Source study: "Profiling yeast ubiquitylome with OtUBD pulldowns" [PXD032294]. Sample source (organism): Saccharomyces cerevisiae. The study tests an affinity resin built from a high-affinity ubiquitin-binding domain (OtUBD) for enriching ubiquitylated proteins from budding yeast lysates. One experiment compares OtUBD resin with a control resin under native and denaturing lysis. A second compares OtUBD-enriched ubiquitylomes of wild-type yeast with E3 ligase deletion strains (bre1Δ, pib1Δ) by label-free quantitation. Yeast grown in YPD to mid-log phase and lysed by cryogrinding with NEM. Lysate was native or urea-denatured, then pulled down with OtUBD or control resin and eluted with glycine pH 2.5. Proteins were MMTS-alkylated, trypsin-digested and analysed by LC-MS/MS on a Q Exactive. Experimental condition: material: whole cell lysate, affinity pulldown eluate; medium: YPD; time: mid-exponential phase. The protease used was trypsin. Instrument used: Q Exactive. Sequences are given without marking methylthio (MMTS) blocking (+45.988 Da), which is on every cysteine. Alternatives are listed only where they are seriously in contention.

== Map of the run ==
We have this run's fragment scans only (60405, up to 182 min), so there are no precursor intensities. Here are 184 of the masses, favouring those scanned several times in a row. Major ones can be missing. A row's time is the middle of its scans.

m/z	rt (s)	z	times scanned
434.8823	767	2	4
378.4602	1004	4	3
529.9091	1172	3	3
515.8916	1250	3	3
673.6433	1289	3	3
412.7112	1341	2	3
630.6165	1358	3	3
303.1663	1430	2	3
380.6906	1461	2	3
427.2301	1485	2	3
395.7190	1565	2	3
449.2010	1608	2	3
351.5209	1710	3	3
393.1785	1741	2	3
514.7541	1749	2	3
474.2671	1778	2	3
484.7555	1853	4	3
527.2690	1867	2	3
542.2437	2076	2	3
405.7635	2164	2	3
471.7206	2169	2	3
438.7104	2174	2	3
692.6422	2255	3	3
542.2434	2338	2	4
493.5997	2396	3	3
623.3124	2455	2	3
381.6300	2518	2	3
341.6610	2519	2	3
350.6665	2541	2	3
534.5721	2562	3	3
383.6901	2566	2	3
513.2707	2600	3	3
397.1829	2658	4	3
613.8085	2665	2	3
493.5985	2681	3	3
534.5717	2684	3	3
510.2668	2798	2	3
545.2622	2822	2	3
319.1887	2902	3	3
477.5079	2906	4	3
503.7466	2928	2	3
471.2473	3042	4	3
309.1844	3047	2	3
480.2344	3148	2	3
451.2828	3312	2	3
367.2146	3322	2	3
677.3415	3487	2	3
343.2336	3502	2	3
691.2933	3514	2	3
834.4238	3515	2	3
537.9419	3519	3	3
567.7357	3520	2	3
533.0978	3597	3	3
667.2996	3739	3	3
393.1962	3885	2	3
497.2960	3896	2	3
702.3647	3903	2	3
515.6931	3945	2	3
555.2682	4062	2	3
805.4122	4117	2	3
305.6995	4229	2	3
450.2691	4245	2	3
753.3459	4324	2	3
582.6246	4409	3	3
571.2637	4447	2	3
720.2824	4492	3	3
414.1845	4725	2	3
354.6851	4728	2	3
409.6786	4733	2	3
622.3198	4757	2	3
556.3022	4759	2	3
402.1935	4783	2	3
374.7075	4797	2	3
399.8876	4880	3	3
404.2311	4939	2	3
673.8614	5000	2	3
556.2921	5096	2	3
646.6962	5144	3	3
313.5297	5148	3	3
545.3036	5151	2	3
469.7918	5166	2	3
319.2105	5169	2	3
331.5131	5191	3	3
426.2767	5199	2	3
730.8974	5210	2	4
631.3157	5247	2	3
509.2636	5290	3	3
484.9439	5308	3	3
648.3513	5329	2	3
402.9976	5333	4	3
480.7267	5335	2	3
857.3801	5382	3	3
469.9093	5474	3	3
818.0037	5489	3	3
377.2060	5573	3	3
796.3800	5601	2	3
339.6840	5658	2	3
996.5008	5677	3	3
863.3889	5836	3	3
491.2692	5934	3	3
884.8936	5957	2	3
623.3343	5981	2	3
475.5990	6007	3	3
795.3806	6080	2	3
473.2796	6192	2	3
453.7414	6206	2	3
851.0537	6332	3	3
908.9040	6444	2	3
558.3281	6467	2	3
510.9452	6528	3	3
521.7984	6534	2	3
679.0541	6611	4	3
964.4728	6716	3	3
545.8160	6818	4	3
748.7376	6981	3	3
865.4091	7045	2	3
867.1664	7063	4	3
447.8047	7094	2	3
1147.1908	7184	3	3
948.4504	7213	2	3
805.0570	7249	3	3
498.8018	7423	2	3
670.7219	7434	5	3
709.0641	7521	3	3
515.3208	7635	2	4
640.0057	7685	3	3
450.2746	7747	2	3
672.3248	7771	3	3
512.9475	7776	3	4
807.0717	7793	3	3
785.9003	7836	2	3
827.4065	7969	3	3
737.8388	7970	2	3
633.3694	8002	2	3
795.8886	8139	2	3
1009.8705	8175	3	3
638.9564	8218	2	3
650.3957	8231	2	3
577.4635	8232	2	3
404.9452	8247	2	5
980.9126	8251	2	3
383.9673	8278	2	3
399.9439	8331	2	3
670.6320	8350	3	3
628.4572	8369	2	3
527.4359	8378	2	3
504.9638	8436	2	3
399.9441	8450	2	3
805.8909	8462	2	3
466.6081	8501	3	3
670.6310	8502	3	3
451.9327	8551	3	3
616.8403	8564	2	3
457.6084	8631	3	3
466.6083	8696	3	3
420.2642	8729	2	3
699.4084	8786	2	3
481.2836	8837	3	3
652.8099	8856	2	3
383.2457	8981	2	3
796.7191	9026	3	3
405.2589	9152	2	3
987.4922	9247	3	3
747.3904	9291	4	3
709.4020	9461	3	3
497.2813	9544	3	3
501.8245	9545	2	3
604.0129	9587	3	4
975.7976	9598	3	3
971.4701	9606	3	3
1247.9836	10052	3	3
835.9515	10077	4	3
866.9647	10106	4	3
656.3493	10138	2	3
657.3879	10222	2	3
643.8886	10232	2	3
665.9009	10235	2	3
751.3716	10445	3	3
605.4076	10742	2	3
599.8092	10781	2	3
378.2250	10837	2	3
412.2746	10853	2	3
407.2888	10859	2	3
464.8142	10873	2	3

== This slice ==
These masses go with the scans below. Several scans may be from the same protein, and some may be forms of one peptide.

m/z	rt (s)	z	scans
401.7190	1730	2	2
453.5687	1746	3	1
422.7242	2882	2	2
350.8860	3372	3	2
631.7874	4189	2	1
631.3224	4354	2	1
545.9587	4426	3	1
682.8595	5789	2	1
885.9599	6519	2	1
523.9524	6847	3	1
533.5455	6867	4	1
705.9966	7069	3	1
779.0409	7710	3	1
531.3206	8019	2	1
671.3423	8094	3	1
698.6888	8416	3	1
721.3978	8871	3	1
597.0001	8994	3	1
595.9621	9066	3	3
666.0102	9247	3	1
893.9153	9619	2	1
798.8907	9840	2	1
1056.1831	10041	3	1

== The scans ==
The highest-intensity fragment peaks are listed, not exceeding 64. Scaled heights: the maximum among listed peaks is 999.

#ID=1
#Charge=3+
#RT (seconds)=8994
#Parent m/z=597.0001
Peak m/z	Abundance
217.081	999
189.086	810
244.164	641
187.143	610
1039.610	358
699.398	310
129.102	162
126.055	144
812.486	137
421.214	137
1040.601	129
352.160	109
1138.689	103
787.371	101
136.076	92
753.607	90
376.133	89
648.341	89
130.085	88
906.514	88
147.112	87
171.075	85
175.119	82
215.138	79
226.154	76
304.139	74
Top hit: SELPSHVVQLLDNLPK
Posterior probability: 90%
Protein: Citrate synthase, peroxisomal (CIT2, P08679)
Peak labels: 147.112 (y1 +K), 244.164 (y2 +P), 699.398 (y6), 812.486 (y7 +L), 1039.610 (y9 +VQ), 1138.689 (y10 +V), 217.081 (b2 +SE), 129.102 (y1-H2O), 130.085 (y1-NH3), 226.154 (y2-H2O), 189.086 (a2), 648.341 (int. PSHVVQ)

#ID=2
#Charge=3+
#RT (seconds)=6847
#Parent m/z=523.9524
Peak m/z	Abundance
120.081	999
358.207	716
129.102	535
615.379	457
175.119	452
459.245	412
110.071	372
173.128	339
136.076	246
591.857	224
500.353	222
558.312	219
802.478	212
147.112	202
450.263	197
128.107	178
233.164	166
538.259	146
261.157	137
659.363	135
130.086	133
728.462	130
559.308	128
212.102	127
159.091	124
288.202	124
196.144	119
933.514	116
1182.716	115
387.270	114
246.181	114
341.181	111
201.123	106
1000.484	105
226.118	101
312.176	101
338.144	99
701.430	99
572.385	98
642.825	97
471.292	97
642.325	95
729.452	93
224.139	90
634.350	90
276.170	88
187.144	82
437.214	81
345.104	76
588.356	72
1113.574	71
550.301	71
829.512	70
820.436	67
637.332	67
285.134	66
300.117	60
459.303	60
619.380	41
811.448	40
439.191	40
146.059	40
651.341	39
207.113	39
Top hit: VTAEHVLWYIPNK
Posterior probability: 99%
Protein: CDP-diacylglycerol--inositol 3-phosphatidyltransferase (PIS1, P06197)
Peak labels: 147.112 (y1 +K), 261.157 (y2 +N), 358.207 (y3 +P), 471.292 (y4 +I), 634.350 (y5 +Y), 820.436 (y6 +W), 933.514 (y7 +L), 201.123 (b2 +VT), 538.259 (b5 +AEH), 637.332 (b6 +V), 129.102 (y1-H2O), 130.086 (y1-NH3), 341.181 (y3-NH3), 173.128 (a2), 338.144 (int. AEH), 437.214 (int. AEHV), 439.191 (int. TAEH), 110.071 (imm H), 136.076 (imm Y), 159.091 (imm W)

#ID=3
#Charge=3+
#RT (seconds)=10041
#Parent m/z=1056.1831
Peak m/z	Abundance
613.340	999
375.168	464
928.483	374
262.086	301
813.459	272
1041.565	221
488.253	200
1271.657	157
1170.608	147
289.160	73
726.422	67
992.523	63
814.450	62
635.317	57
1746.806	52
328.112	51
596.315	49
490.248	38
Top hit: NM(+15.99)LIFPLFISDNPDDFTEIDSLPNINR
Posterior probability: 99%
Protein: Delta-aminolevulinic acid dehydratase (HEM2, P05373)
Peak labels: 289.160 (y2 +NR), 613.340 (y5 +PNI), 726.422 (y6 +L), 813.459 (y7 +S), 928.483 (y8 +D), 1041.565 (y9 +I), 1170.608 (y10 +E), 1271.657 (y11 +T), 262.086 (b2 +NM(+15.99)), 375.168 (b3 +L), 488.253 (b4 +I), 635.317 (b5 +F), 992.523 (b8 +PLF), 596.315 (y5-NH3), 328.112 (int. PDD)

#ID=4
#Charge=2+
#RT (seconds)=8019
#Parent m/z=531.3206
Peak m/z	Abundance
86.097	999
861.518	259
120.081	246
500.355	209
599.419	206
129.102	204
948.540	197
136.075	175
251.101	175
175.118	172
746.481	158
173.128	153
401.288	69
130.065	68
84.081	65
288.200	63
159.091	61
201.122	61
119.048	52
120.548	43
Top hit: LSDFVVLIR
Posterior probability: 99%
Protein: Ubiquitin-activating enzyme E1-like (UBA2, P52488)
Peak labels: 175.118 (y1 +R), 288.200 (y2 +I), 401.288 (y3 +L), 500.355 (y4 +V), 599.419 (y5 +V), 746.481 (y6 +F), 861.518 (y7 +D), 948.540 (y8 +S), 201.122 (b2 +LS), 173.128 (a2), 86.097 (imm L/I), 120.081 (imm F)

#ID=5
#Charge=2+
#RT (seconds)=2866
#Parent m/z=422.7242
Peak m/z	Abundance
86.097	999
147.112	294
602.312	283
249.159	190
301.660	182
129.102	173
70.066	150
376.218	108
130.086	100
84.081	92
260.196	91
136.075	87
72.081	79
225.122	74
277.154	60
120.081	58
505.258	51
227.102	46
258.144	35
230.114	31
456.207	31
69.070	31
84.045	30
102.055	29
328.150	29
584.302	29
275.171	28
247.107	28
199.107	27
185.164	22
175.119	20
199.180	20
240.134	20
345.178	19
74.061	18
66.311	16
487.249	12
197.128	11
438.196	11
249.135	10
Top hit: (+42.01)-SIPETQK
Posterior probability: 99%
Protein: Alcohol dehydrogenase 1 (ADH1, P00330) (or a close relative)
Peak labels: 147.112 (y1 +K), 275.171 (y2 +Q), 376.218 (y3 +T), 505.258 (y4 +E), 602.312 (y5 +P), 301.660 (y5++), 129.102 (y1-H2O), 130.086 (y1-NH3), 258.144 (y2-NH3), 487.249 (y4-H2O), 584.302 (y5-H2O), 225.122 (b2-H2O), 102.055 (a1), 199.107 (int. PE-CO), 227.102 (int. PE), 230.114 (int. TQ), 328.150 (int. PET), 456.207 (int. PETQ), 70.066 (imm P), 74.061 (imm T), 84.045 (imm E-H2O), 84.081 (imm K-NH3), 86.097 (imm L/I)

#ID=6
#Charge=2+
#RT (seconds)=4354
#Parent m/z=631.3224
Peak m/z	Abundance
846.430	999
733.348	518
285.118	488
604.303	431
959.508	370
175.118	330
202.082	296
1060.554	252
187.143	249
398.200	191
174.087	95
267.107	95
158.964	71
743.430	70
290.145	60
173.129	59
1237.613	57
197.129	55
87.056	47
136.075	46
Top hit: NSTILESNIDR
Posterior probability: 99%
Protein: SIT4-associating protein SAP185 (SAP185, P40856)
Peak labels: 175.118 (y1 +R), 290.145 (y2 +D), 604.303 (y5 +SNI), 733.348 (y6 +E), 846.430 (y7 +L), 959.508 (y8 +I), 1060.554 (y9 +T), 202.082 (b2 +NS), 285.118 (b3-H2O), 398.200 (b4-H2O), 87.056 (a1), 174.087 (a2)

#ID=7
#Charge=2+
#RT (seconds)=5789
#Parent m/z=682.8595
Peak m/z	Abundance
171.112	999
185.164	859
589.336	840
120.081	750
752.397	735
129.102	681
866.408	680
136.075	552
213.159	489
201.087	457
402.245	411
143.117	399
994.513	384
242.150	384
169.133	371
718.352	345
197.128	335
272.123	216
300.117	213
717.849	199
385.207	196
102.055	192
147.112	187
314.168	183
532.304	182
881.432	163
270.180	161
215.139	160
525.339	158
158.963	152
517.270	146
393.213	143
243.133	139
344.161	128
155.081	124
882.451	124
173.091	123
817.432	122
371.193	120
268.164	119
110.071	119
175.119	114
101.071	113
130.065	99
Top hit: VAAELEYPVM(+15.99)VK
Posterior probability: 99%
Protein: Urea amidolyase (DUR1,2, P32528)
Peak labels: 147.112 (y1 +K), 393.213 (y3 +M(+15.99)V), 589.336 (y5 +PV), 752.397 (y6 +Y), 881.432 (y7 +E), 994.513 (y8 +L), 171.112 (b2 +VA), 242.150 (b3 +A), 371.193 (b4 +E), 129.102 (y1-H2O), 525.339 (y5-CH4SO), 143.117 (a2), 272.123 (int. AAE), 314.168 (int. AEL), 344.161 (int. PVM(+15.99)), 385.207 (int. AAEL), 102.055 (imm E), 136.075 (imm Y)

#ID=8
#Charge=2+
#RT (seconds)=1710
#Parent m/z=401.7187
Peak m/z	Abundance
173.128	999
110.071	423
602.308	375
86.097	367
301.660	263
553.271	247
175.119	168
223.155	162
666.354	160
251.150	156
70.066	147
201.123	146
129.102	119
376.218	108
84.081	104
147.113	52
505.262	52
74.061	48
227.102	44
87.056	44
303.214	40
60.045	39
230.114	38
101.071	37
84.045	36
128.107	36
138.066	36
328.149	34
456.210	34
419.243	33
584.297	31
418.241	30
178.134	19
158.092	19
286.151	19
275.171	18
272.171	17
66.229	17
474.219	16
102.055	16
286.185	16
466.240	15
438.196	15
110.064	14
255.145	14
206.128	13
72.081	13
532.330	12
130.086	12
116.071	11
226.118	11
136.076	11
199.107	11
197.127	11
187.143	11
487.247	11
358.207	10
Against scan 5, the neutral mass is about 42.01 Da lighter. Recurring here: scan 5's y1, y2, y3, y4, y5 and y5++.
Top hit: SIPETQK
Posterior probability: 99%
Protein: Alcohol dehydrogenase 1 (ADH1, P00330) (or a close relative)
Peak labels: 147.113 (y1 +K), 275.171 (y2 +Q), 376.218 (y3 +T), 505.262 (y4 +E), 602.308 (y5 +P), 301.660 (y5++), 201.123 (b2 +SI), 129.102 (y1-H2O), 130.086 (y1-NH3), 358.207 (y3-H2O), 487.247 (y4-H2O), 584.297 (y5-H2O), 60.045 (a1), 173.128 (a2), 199.107 (int. PE-CO), 227.102 (int. PE), 230.114 (int. TQ), 328.149 (int. PET), 456.210 (int. PETQ), 70.066 (imm P), 74.061 (imm T), 84.045 (imm E-H2O), 84.081 (imm K-NH3), 86.097 (imm L/I), 101.071 (imm Q), 102.055 (imm E)

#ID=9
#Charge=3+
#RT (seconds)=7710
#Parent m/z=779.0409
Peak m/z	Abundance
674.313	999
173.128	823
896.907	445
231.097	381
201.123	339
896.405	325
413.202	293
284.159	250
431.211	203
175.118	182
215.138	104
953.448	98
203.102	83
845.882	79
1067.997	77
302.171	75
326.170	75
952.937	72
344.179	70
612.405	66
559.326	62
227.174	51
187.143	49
Top hit: SITEITVEDPNEAFDDLRDR
Posterior probability: 90%
Protein: Histone acetyltransferase type B catalytic subunit (HAT1, Q12341)
Peak labels: 175.118 (y1 +R), 559.326 (y4 +LRD), 674.313 (y11++), 845.882 (y14++ +VED), 896.405 (y15++ +T), 952.937 (y16++ +I), 1067.997 (y18++ +TE), 201.123 (b2 +SI), 302.171 (b3 +T), 431.211 (b4 +E), 284.159 (b3-H2O), 413.202 (b4-H2O), 173.128 (a2), 187.143 (int. IT-CO), 203.102 (int. TE-CO), 215.138 (int. IT), 231.097 (int. TE), 326.170 (int. ITE-H2O), 344.179 (int. ITE), 896.907 (y15++ isotope)

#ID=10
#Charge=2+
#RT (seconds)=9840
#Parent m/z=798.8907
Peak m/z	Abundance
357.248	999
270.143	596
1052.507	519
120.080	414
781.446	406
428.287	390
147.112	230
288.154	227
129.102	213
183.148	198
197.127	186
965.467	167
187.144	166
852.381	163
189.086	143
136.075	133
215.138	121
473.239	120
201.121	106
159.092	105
Top hit: STVAWSICNEILSK
Posterior probability: 90%
Protein: mRNA transport regulator MTR10 (MTR10, Q99189)
Peak labels: 147.112 (y1 +K), 965.467 (y8), 1052.507 (y9 +S), 189.086 (b2 +ST), 288.154 (b3 +V), 129.102 (y1-H2O), 270.143 (b3-H2O), 159.092 (imm W)

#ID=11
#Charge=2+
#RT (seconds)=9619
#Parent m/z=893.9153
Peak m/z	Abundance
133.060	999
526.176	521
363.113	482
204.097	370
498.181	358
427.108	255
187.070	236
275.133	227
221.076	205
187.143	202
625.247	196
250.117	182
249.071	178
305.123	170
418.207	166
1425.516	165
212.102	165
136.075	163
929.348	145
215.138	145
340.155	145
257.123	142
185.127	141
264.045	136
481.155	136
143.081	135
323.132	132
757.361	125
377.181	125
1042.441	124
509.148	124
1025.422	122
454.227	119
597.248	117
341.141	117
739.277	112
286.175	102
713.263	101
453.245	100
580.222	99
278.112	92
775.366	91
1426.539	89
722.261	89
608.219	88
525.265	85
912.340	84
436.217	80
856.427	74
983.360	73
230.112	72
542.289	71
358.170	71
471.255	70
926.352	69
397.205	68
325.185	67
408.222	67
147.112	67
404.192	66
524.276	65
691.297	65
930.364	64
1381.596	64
Top hit: VCNYVNW(+3.99)IQQTIAAN
Posterior probability: 90%
Protein: Trypsin (P00761, Sus scrofa), a common contaminant
Peak labels: 133.060 (y1 +N), 204.097 (y2 +A), 275.133 (y3 +A), 249.071 (b2 +VC), 363.113 (b3 +N), 526.176 (b4 +Y), 625.247 (b5 +V), 1042.441 (b8 +NW(+3.99)I), 187.070 (y2-NH3), 257.123 (y3-H2O), 471.255 (y5-H2O), 509.148 (b4-NH3), 608.219 (b5-NH3), 722.261 (b6-NH3), 912.340 (b7-NH3), 1025.422 (b8-NH3), 1381.596 (b11-H2O), 221.076 (a2), 498.181 (a4), 597.248 (a5), 143.081 (int. AA), 185.127 (int. IA), 187.143 (int. TI-CO), 212.102 (int. QT-H2O), 215.138 (int. TI), 230.112 (int. QT), 250.117 (int. NY-CO), 264.045 (int. CN), 278.112 (int. NY), 286.175 (int. TIA), 305.123 (int. NW(+3.99)), 358.170 (int. QQT), 377.181 (int. NYV), 404.192 (int. VNW(+3.99)), 418.207 (int. NW(+3.99)I), 427.108 (int. CNY), 136.075 (imm Y)

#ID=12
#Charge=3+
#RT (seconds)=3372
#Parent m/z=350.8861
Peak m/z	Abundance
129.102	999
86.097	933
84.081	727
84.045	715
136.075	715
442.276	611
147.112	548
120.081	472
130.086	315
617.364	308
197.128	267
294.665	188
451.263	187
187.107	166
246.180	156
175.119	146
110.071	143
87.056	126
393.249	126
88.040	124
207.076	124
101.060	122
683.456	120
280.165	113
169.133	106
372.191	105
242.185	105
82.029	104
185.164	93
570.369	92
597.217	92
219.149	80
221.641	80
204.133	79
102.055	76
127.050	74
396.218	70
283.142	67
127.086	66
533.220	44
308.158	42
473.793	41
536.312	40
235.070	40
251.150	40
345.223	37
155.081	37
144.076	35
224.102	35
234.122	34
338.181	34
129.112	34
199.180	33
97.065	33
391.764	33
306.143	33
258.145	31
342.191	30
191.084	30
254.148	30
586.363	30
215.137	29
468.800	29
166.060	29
Top hit: NGPVLKPGLR
Posterior probability: 99%
Protein: Urea amidolyase (DUR1,2, P32528)
Peak labels: 175.119 (y1 +R), 345.223 (y3 +GL), 442.276 (y4 +P), 221.641 (y4++), 570.369 (y5 +K), 683.456 (y6 +L), 391.764 (y7++ +V), 468.800 (y9++ +GP), 87.056 (a1), 144.076 (a2), 254.148 (int. GPV), 84.081 (imm K-NH3), 86.097 (imm L/I), 129.112 (imm R)

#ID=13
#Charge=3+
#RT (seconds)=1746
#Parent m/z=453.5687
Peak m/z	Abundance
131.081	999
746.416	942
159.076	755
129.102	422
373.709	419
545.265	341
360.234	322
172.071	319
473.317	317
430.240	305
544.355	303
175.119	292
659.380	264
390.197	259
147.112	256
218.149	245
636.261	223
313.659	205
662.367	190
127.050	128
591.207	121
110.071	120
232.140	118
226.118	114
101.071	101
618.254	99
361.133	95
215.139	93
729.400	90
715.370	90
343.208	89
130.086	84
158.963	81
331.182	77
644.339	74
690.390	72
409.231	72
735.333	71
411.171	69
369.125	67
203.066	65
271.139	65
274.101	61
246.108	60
Top hit: QLHHQAVDSPAR
Posterior probability: 99%
Protein: Casein kinase I homolog 1 (YCK1, P23291)
Peak labels: 175.119 (y1 +R), 343.208 (y3 +PA), 430.240 (y4 +S), 545.265 (y5 +D), 715.370 (b6), 313.659 (b5-H2O++), 101.071 (a1), 110.071 (imm H)

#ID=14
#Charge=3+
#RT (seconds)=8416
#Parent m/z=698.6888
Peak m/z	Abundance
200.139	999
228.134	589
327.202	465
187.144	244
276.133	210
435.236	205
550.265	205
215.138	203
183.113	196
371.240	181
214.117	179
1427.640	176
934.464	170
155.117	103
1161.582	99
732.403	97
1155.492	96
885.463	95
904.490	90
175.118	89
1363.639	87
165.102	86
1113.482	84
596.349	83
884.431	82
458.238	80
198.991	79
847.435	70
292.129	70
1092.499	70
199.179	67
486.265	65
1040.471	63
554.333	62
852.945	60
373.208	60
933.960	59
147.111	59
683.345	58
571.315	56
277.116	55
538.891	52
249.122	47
Top hit: NLVNLIGSKDEDFVDLM(+15.99)R
Posterior probability: 99%
Protein: Citrate synthase, peroxisomal (CIT2, P08679)
Peak labels: 175.118 (y1 +R), 435.236 (y3 +LM(+15.99)), 550.265 (y4 +D), 1040.471 (y8), 1155.492 (y9 +D), 1427.640 (y12 +GSK), 884.431 (y15++ +NLI), 933.960 (y16++ +V), 228.134 (b2 +NL), 327.202 (b3 +V), 554.333 (b5 +NL), 371.240 (y3-CH4SO), 486.265 (y4-CH4SO), 732.403 (y6-CH4SO), 1363.639 (y12-CH4SO), 200.139 (a2), 214.117 (int. VN)

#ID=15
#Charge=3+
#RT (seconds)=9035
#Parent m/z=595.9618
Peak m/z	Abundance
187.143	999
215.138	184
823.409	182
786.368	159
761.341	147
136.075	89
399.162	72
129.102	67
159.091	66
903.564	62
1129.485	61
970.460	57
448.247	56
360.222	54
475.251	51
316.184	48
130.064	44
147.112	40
Top hit: no peptide assigned

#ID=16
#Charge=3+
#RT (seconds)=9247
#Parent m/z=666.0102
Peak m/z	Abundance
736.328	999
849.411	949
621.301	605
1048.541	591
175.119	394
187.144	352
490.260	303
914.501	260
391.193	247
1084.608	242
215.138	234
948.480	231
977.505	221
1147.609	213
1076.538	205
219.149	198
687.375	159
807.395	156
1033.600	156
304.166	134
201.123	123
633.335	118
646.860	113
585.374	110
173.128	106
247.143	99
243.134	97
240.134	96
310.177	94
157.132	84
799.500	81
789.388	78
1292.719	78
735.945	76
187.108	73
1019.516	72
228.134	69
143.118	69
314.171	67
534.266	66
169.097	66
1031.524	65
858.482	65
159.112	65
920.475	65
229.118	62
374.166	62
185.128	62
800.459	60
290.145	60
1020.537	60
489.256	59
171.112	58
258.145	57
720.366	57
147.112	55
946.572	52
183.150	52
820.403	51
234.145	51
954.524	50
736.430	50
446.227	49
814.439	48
Top hit: KYNQVSSLGAVLDMVTDR
Posterior probability: 99%
Protein: CDP-diacylglycerol--inositol 3-phosphatidyltransferase (PIS1, P06197)
Peak labels: 175.119 (y1 +R), 290.145 (y2 +D), 391.193 (y3 +T), 490.260 (y4 +V), 621.301 (y5 +M), 736.328 (y6 +D), 849.411 (y7 +L), 948.480 (y8 +V), 1019.516 (y9 +A), 1076.538 (y10 +G), 534.266 (b4), 633.335 (b5 +V), 720.366 (b6 +S), 807.395 (b7 +S), 920.475 (b8 +L), 977.505 (b9 +G), 489.256 (b9++), 1048.541 (b10 +A), 1147.609 (b11 +V), 374.166 (y3-NH3), 789.388 (b7-H2O), 143.118 (int. LG-CO), 159.112 (int. VS-CO), 169.097 (int. VS-H2O), 171.112 (int. LG), 173.128 (int. SL-CO), 187.108 (int. VS), 201.123 (int. SL), 228.134 (int. QV), 229.118 (int. LD), 240.134 (int. SLG-H2O), 258.145 (int. SLG)

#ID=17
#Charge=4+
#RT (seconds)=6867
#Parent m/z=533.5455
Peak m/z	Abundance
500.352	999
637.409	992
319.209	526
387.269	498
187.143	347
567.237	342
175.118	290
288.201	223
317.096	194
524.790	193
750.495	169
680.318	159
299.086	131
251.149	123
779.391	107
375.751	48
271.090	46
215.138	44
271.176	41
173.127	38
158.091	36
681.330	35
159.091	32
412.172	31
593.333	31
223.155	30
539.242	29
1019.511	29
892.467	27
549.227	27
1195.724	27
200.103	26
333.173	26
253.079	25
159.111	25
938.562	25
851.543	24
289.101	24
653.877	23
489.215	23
Top hit: none found

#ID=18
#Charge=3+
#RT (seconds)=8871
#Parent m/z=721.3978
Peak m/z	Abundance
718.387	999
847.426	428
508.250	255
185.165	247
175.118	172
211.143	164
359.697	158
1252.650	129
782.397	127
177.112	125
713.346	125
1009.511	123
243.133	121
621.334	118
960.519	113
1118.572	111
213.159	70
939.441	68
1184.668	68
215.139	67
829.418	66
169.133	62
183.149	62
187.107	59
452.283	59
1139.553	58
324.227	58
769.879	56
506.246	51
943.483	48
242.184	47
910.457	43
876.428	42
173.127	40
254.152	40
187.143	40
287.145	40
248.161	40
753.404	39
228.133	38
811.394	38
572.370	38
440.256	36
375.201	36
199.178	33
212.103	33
Top hit: KIPLLQTSYGTIEPLGFER
Posterior probability: 90%
Protein: SIT4-associating protein SAP185 (SAP185, P40856)
Peak labels: 175.118 (y1 +R), 508.250 (y4 +GFE), 621.334 (y5 +L), 718.387 (y6 +P), 359.697 (y6++), 847.426 (y7 +E), 960.519 (y8 +I), 1118.572 (y10 +GT), 242.184 (b2 +KI), 829.418 (y7-H2O), 943.483 (y8-NH3), 1184.668 (b11-H2O), 183.149 (int. IP-CO), 187.143 (int. TI-CO), 211.143 (int. IP), 215.139 (int. TI), 243.133 (int. IE), 324.227 (int. IPL), 452.283 (int. PLLQ)

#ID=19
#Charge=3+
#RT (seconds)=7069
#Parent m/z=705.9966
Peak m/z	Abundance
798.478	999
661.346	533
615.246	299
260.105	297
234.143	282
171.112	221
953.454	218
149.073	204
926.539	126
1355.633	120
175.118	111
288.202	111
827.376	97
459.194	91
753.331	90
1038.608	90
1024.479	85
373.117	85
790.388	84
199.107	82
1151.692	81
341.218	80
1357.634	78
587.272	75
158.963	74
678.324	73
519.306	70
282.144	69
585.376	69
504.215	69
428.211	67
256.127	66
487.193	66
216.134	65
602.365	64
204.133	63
Top hit: GLPTTAACPSFAYEPSKDSK
Posterior probability: 90%
Protein: Urea amidolyase (DUR1,2, P32528)
Peak labels: 234.143 (y2 +SK), 661.346 (y6), 790.388 (y7 +E), 953.454 (y8 +Y), 1024.479 (y9 +A), 1355.633 (y12 +PSF), 678.324 (y12++), 171.112 (b2 +GL), 216.134 (y2-H2O), 428.211 (int. PSKD)

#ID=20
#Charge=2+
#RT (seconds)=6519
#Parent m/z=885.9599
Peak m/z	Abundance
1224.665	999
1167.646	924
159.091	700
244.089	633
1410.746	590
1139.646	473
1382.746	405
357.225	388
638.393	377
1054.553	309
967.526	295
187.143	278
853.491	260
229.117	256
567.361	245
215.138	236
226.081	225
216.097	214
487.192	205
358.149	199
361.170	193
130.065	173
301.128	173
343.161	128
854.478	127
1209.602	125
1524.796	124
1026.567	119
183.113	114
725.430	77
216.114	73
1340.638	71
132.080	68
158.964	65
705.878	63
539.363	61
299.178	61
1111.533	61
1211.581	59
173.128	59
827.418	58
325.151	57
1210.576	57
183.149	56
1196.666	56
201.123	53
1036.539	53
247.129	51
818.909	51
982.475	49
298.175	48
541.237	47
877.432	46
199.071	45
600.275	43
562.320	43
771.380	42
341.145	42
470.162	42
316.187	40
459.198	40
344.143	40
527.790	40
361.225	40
Top hit: ISRPIASQNSLGWNEV
Posterior probability: 99%
Protein: Signaling mucin MSB2 (MSB2, P32334)
Peak labels: 247.129 (y2 +EV), 361.170 (y3 +N), 201.123 (b2 +IS), 357.225 (b3 +R), 567.361 (b5 +PI), 638.393 (b6 +A), 725.430 (b7 +S), 853.491 (b8 +Q), 967.526 (b9 +N), 1054.553 (b10 +S), 527.790 (b10++), 1167.646 (b11 +L), 1224.665 (b12 +G), 1410.746 (b13 +W), 705.878 (b13++), 1524.796 (b14 +N), 827.418 (b15++ +E), 229.117 (y2-H2O), 343.161 (y3-H2O), 344.143 (y3-NH3), 183.113 (b2-H2O), 1036.539 (b10-H2O), 818.909 (b15-NH3++), 173.128 (a2), 539.363 (a5), 1026.567 (a10), 1139.646 (a11), 1196.666 (a12), 1382.746 (a13), 877.432 (precursor-NH3++), 216.097 (int. SQ), 301.128 (int. WN), 358.149 (int. GWN), 487.192 (int. GWNE), 159.091 (imm W)

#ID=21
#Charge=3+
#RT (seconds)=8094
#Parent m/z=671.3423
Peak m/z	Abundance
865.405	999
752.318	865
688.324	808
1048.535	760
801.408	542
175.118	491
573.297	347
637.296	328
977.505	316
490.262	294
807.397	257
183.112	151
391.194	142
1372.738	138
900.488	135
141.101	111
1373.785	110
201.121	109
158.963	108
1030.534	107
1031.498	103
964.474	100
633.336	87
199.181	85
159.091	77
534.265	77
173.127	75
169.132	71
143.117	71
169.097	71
Against scan 16, this peptide measures about 16.00 Da heavier. The peaks in common include that scan's b4, b5, b7, b9, b10, y1, y3 and y4. Moved by the same mass: that scan's y5 to 637.296, y6 to 752.318, y7 to 865.405, y8 to 964.474.
Top hit: KYNQVSSLGAVLDM(+15.99)VTDR
Posterior probability: 99%
Protein: CDP-diacylglycerol--inositol 3-phosphatidyltransferase (PIS1, P06197)
Peak labels: 175.118 (y1 +R), 391.194 (y3 +TD), 490.262 (y4 +V), 637.296 (y5 +M(+15.99)), 752.318 (y6 +D), 865.405 (y7 +L), 964.474 (y8 +V), 534.265 (b4), 633.336 (b5 +V), 807.397 (b7 +SS), 977.505 (b9 +LG), 1048.535 (b10 +A), 573.297 (y5-CH4SO), 688.324 (y6-CH4SO), 801.408 (y7-CH4SO), 1030.534 (b10-H2O), 173.127 (int. SL-CO), 183.112 (int. SL-H2O), 201.121 (int. SL)

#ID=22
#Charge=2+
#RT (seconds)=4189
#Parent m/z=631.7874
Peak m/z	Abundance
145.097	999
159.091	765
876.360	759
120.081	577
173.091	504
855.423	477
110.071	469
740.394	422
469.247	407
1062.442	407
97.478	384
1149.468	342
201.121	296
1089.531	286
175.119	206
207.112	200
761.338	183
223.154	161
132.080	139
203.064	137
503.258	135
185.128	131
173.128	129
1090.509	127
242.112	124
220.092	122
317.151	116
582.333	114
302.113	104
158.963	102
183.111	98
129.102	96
Top hit: ISWDEEEQAR
Posterior probability: 99%
Protein: SIT4-associating protein SAP185 (SAP185, P40856)
Peak labels: 175.119 (y1 +R), 503.258 (y4 +EQA), 761.338 (y6 +EE), 876.360 (y7 +D), 1062.442 (y8 +W), 1149.468 (y9 +S), 201.121 (b2 +IS), 183.111 (b2-H2O), 173.128 (a2), 159.091 (imm W)

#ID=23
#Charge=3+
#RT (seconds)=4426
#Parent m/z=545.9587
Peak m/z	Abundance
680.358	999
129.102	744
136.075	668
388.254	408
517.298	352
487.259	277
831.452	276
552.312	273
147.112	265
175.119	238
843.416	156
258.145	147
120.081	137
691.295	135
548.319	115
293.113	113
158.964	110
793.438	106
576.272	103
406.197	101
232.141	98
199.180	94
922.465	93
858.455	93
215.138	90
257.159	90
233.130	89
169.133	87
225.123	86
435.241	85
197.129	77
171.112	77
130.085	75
Top hit: IKQETNELYELQK
Posterior probability: 90%
Protein: Ubiquitin-activating enzyme E1-like (UBA2, P52488)
Peak labels: 147.112 (y1 +K), 388.254 (y3 +LQ), 517.298 (y4 +E), 680.358 (y5 +Y), 793.438 (y6 +L), 843.416 (b7), 129.102 (y1-H2O), 130.085 (y1-NH3), 257.159 (y2-H2O), 258.145 (y2-NH3), 293.113 (int. YE), 406.197 (int. ELY), 136.075 (imm Y)

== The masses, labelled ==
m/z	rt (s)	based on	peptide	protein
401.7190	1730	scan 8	SIPETQK	ADH1 (or a close relative)
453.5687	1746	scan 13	QLHHQAVDSPAR	YCK1
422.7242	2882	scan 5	(+42.01)-SIPETQK	ADH1 (or a close relative)
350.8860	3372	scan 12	NGPVLKPGLR	DUR1,2
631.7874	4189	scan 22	ISWDEEEQAR	SAP185
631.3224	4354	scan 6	NSTILESNIDR	SAP185
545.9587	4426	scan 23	IKQETNELYELQK	UBA2
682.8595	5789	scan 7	VAAELEYPVM(+15.99)VK	DUR1,2
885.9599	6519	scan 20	ISRPIASQNSLGWNEV	MSB2
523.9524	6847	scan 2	VTAEHVLWYIPNK	PIS1
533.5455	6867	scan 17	unknown	-
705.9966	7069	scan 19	GLPTTAACPSFAYEPSKDSK	DUR1,2
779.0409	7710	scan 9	SITEITVEDPNEAFDDLRDR	HAT1
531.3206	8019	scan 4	LSDFVVLIR	UBA2
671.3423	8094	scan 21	KYNQVSSLGAVLDM(+15.99)VTDR	PIS1
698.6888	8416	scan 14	NLVNLIGSKDEDFVDLM(+15.99)R	CIT2
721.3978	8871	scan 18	KIPLLQTSYGTIEPLGFER	SAP185
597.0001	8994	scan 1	SELPSHVVQLLDNLPK	CIT2
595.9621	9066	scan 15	unknown	-
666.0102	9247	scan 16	KYNQVSSLGAVLDMVTDR	PIS1
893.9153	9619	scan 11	VCNYVNW(+3.99)IQQTIAAN	Trypsin (P00761) of Sus scrofa, a contaminant
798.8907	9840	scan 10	STVAWSICNEILSK	MTR10
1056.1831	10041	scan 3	NM(+15.99)LIFPLFISDNPDDFTEIDSLPNINR	HEM2

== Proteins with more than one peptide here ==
- Scans 1 and 14: 2 peptides of Citrate synthase, peroxisomal (CIT2, P08679). These scans cover residues 138-153 and 231-248 of its 460 residues.
- Scans 2, 16 and 21: 2 peptides of CDP-diacylglycerol--inositol 3-phosphatidyltransferase (PIS1, P06197). These scans cover residues 10-22 and 65-82 of its 220 residues.
- Scans 4 and 23: 2 peptides of Ubiquitin-activating enzyme E1-like (UBA2, P52488). These scans cover residues 228-240 and 458-466 of its 636 residues.
- Scans 6, 18 and 22: 3 peptides of SIT4-associating protein SAP185 (SAP185, P40856). These scans cover residues 122-132, 455-473 and 1035-1044 of its 1058 residues.
- Scans 7, 12 and 19: 3 peptides of Urea amidolyase (DUR1,2, P32528). These scans cover residues 94-113, 536-545 and 777-788 of its 1835 residues.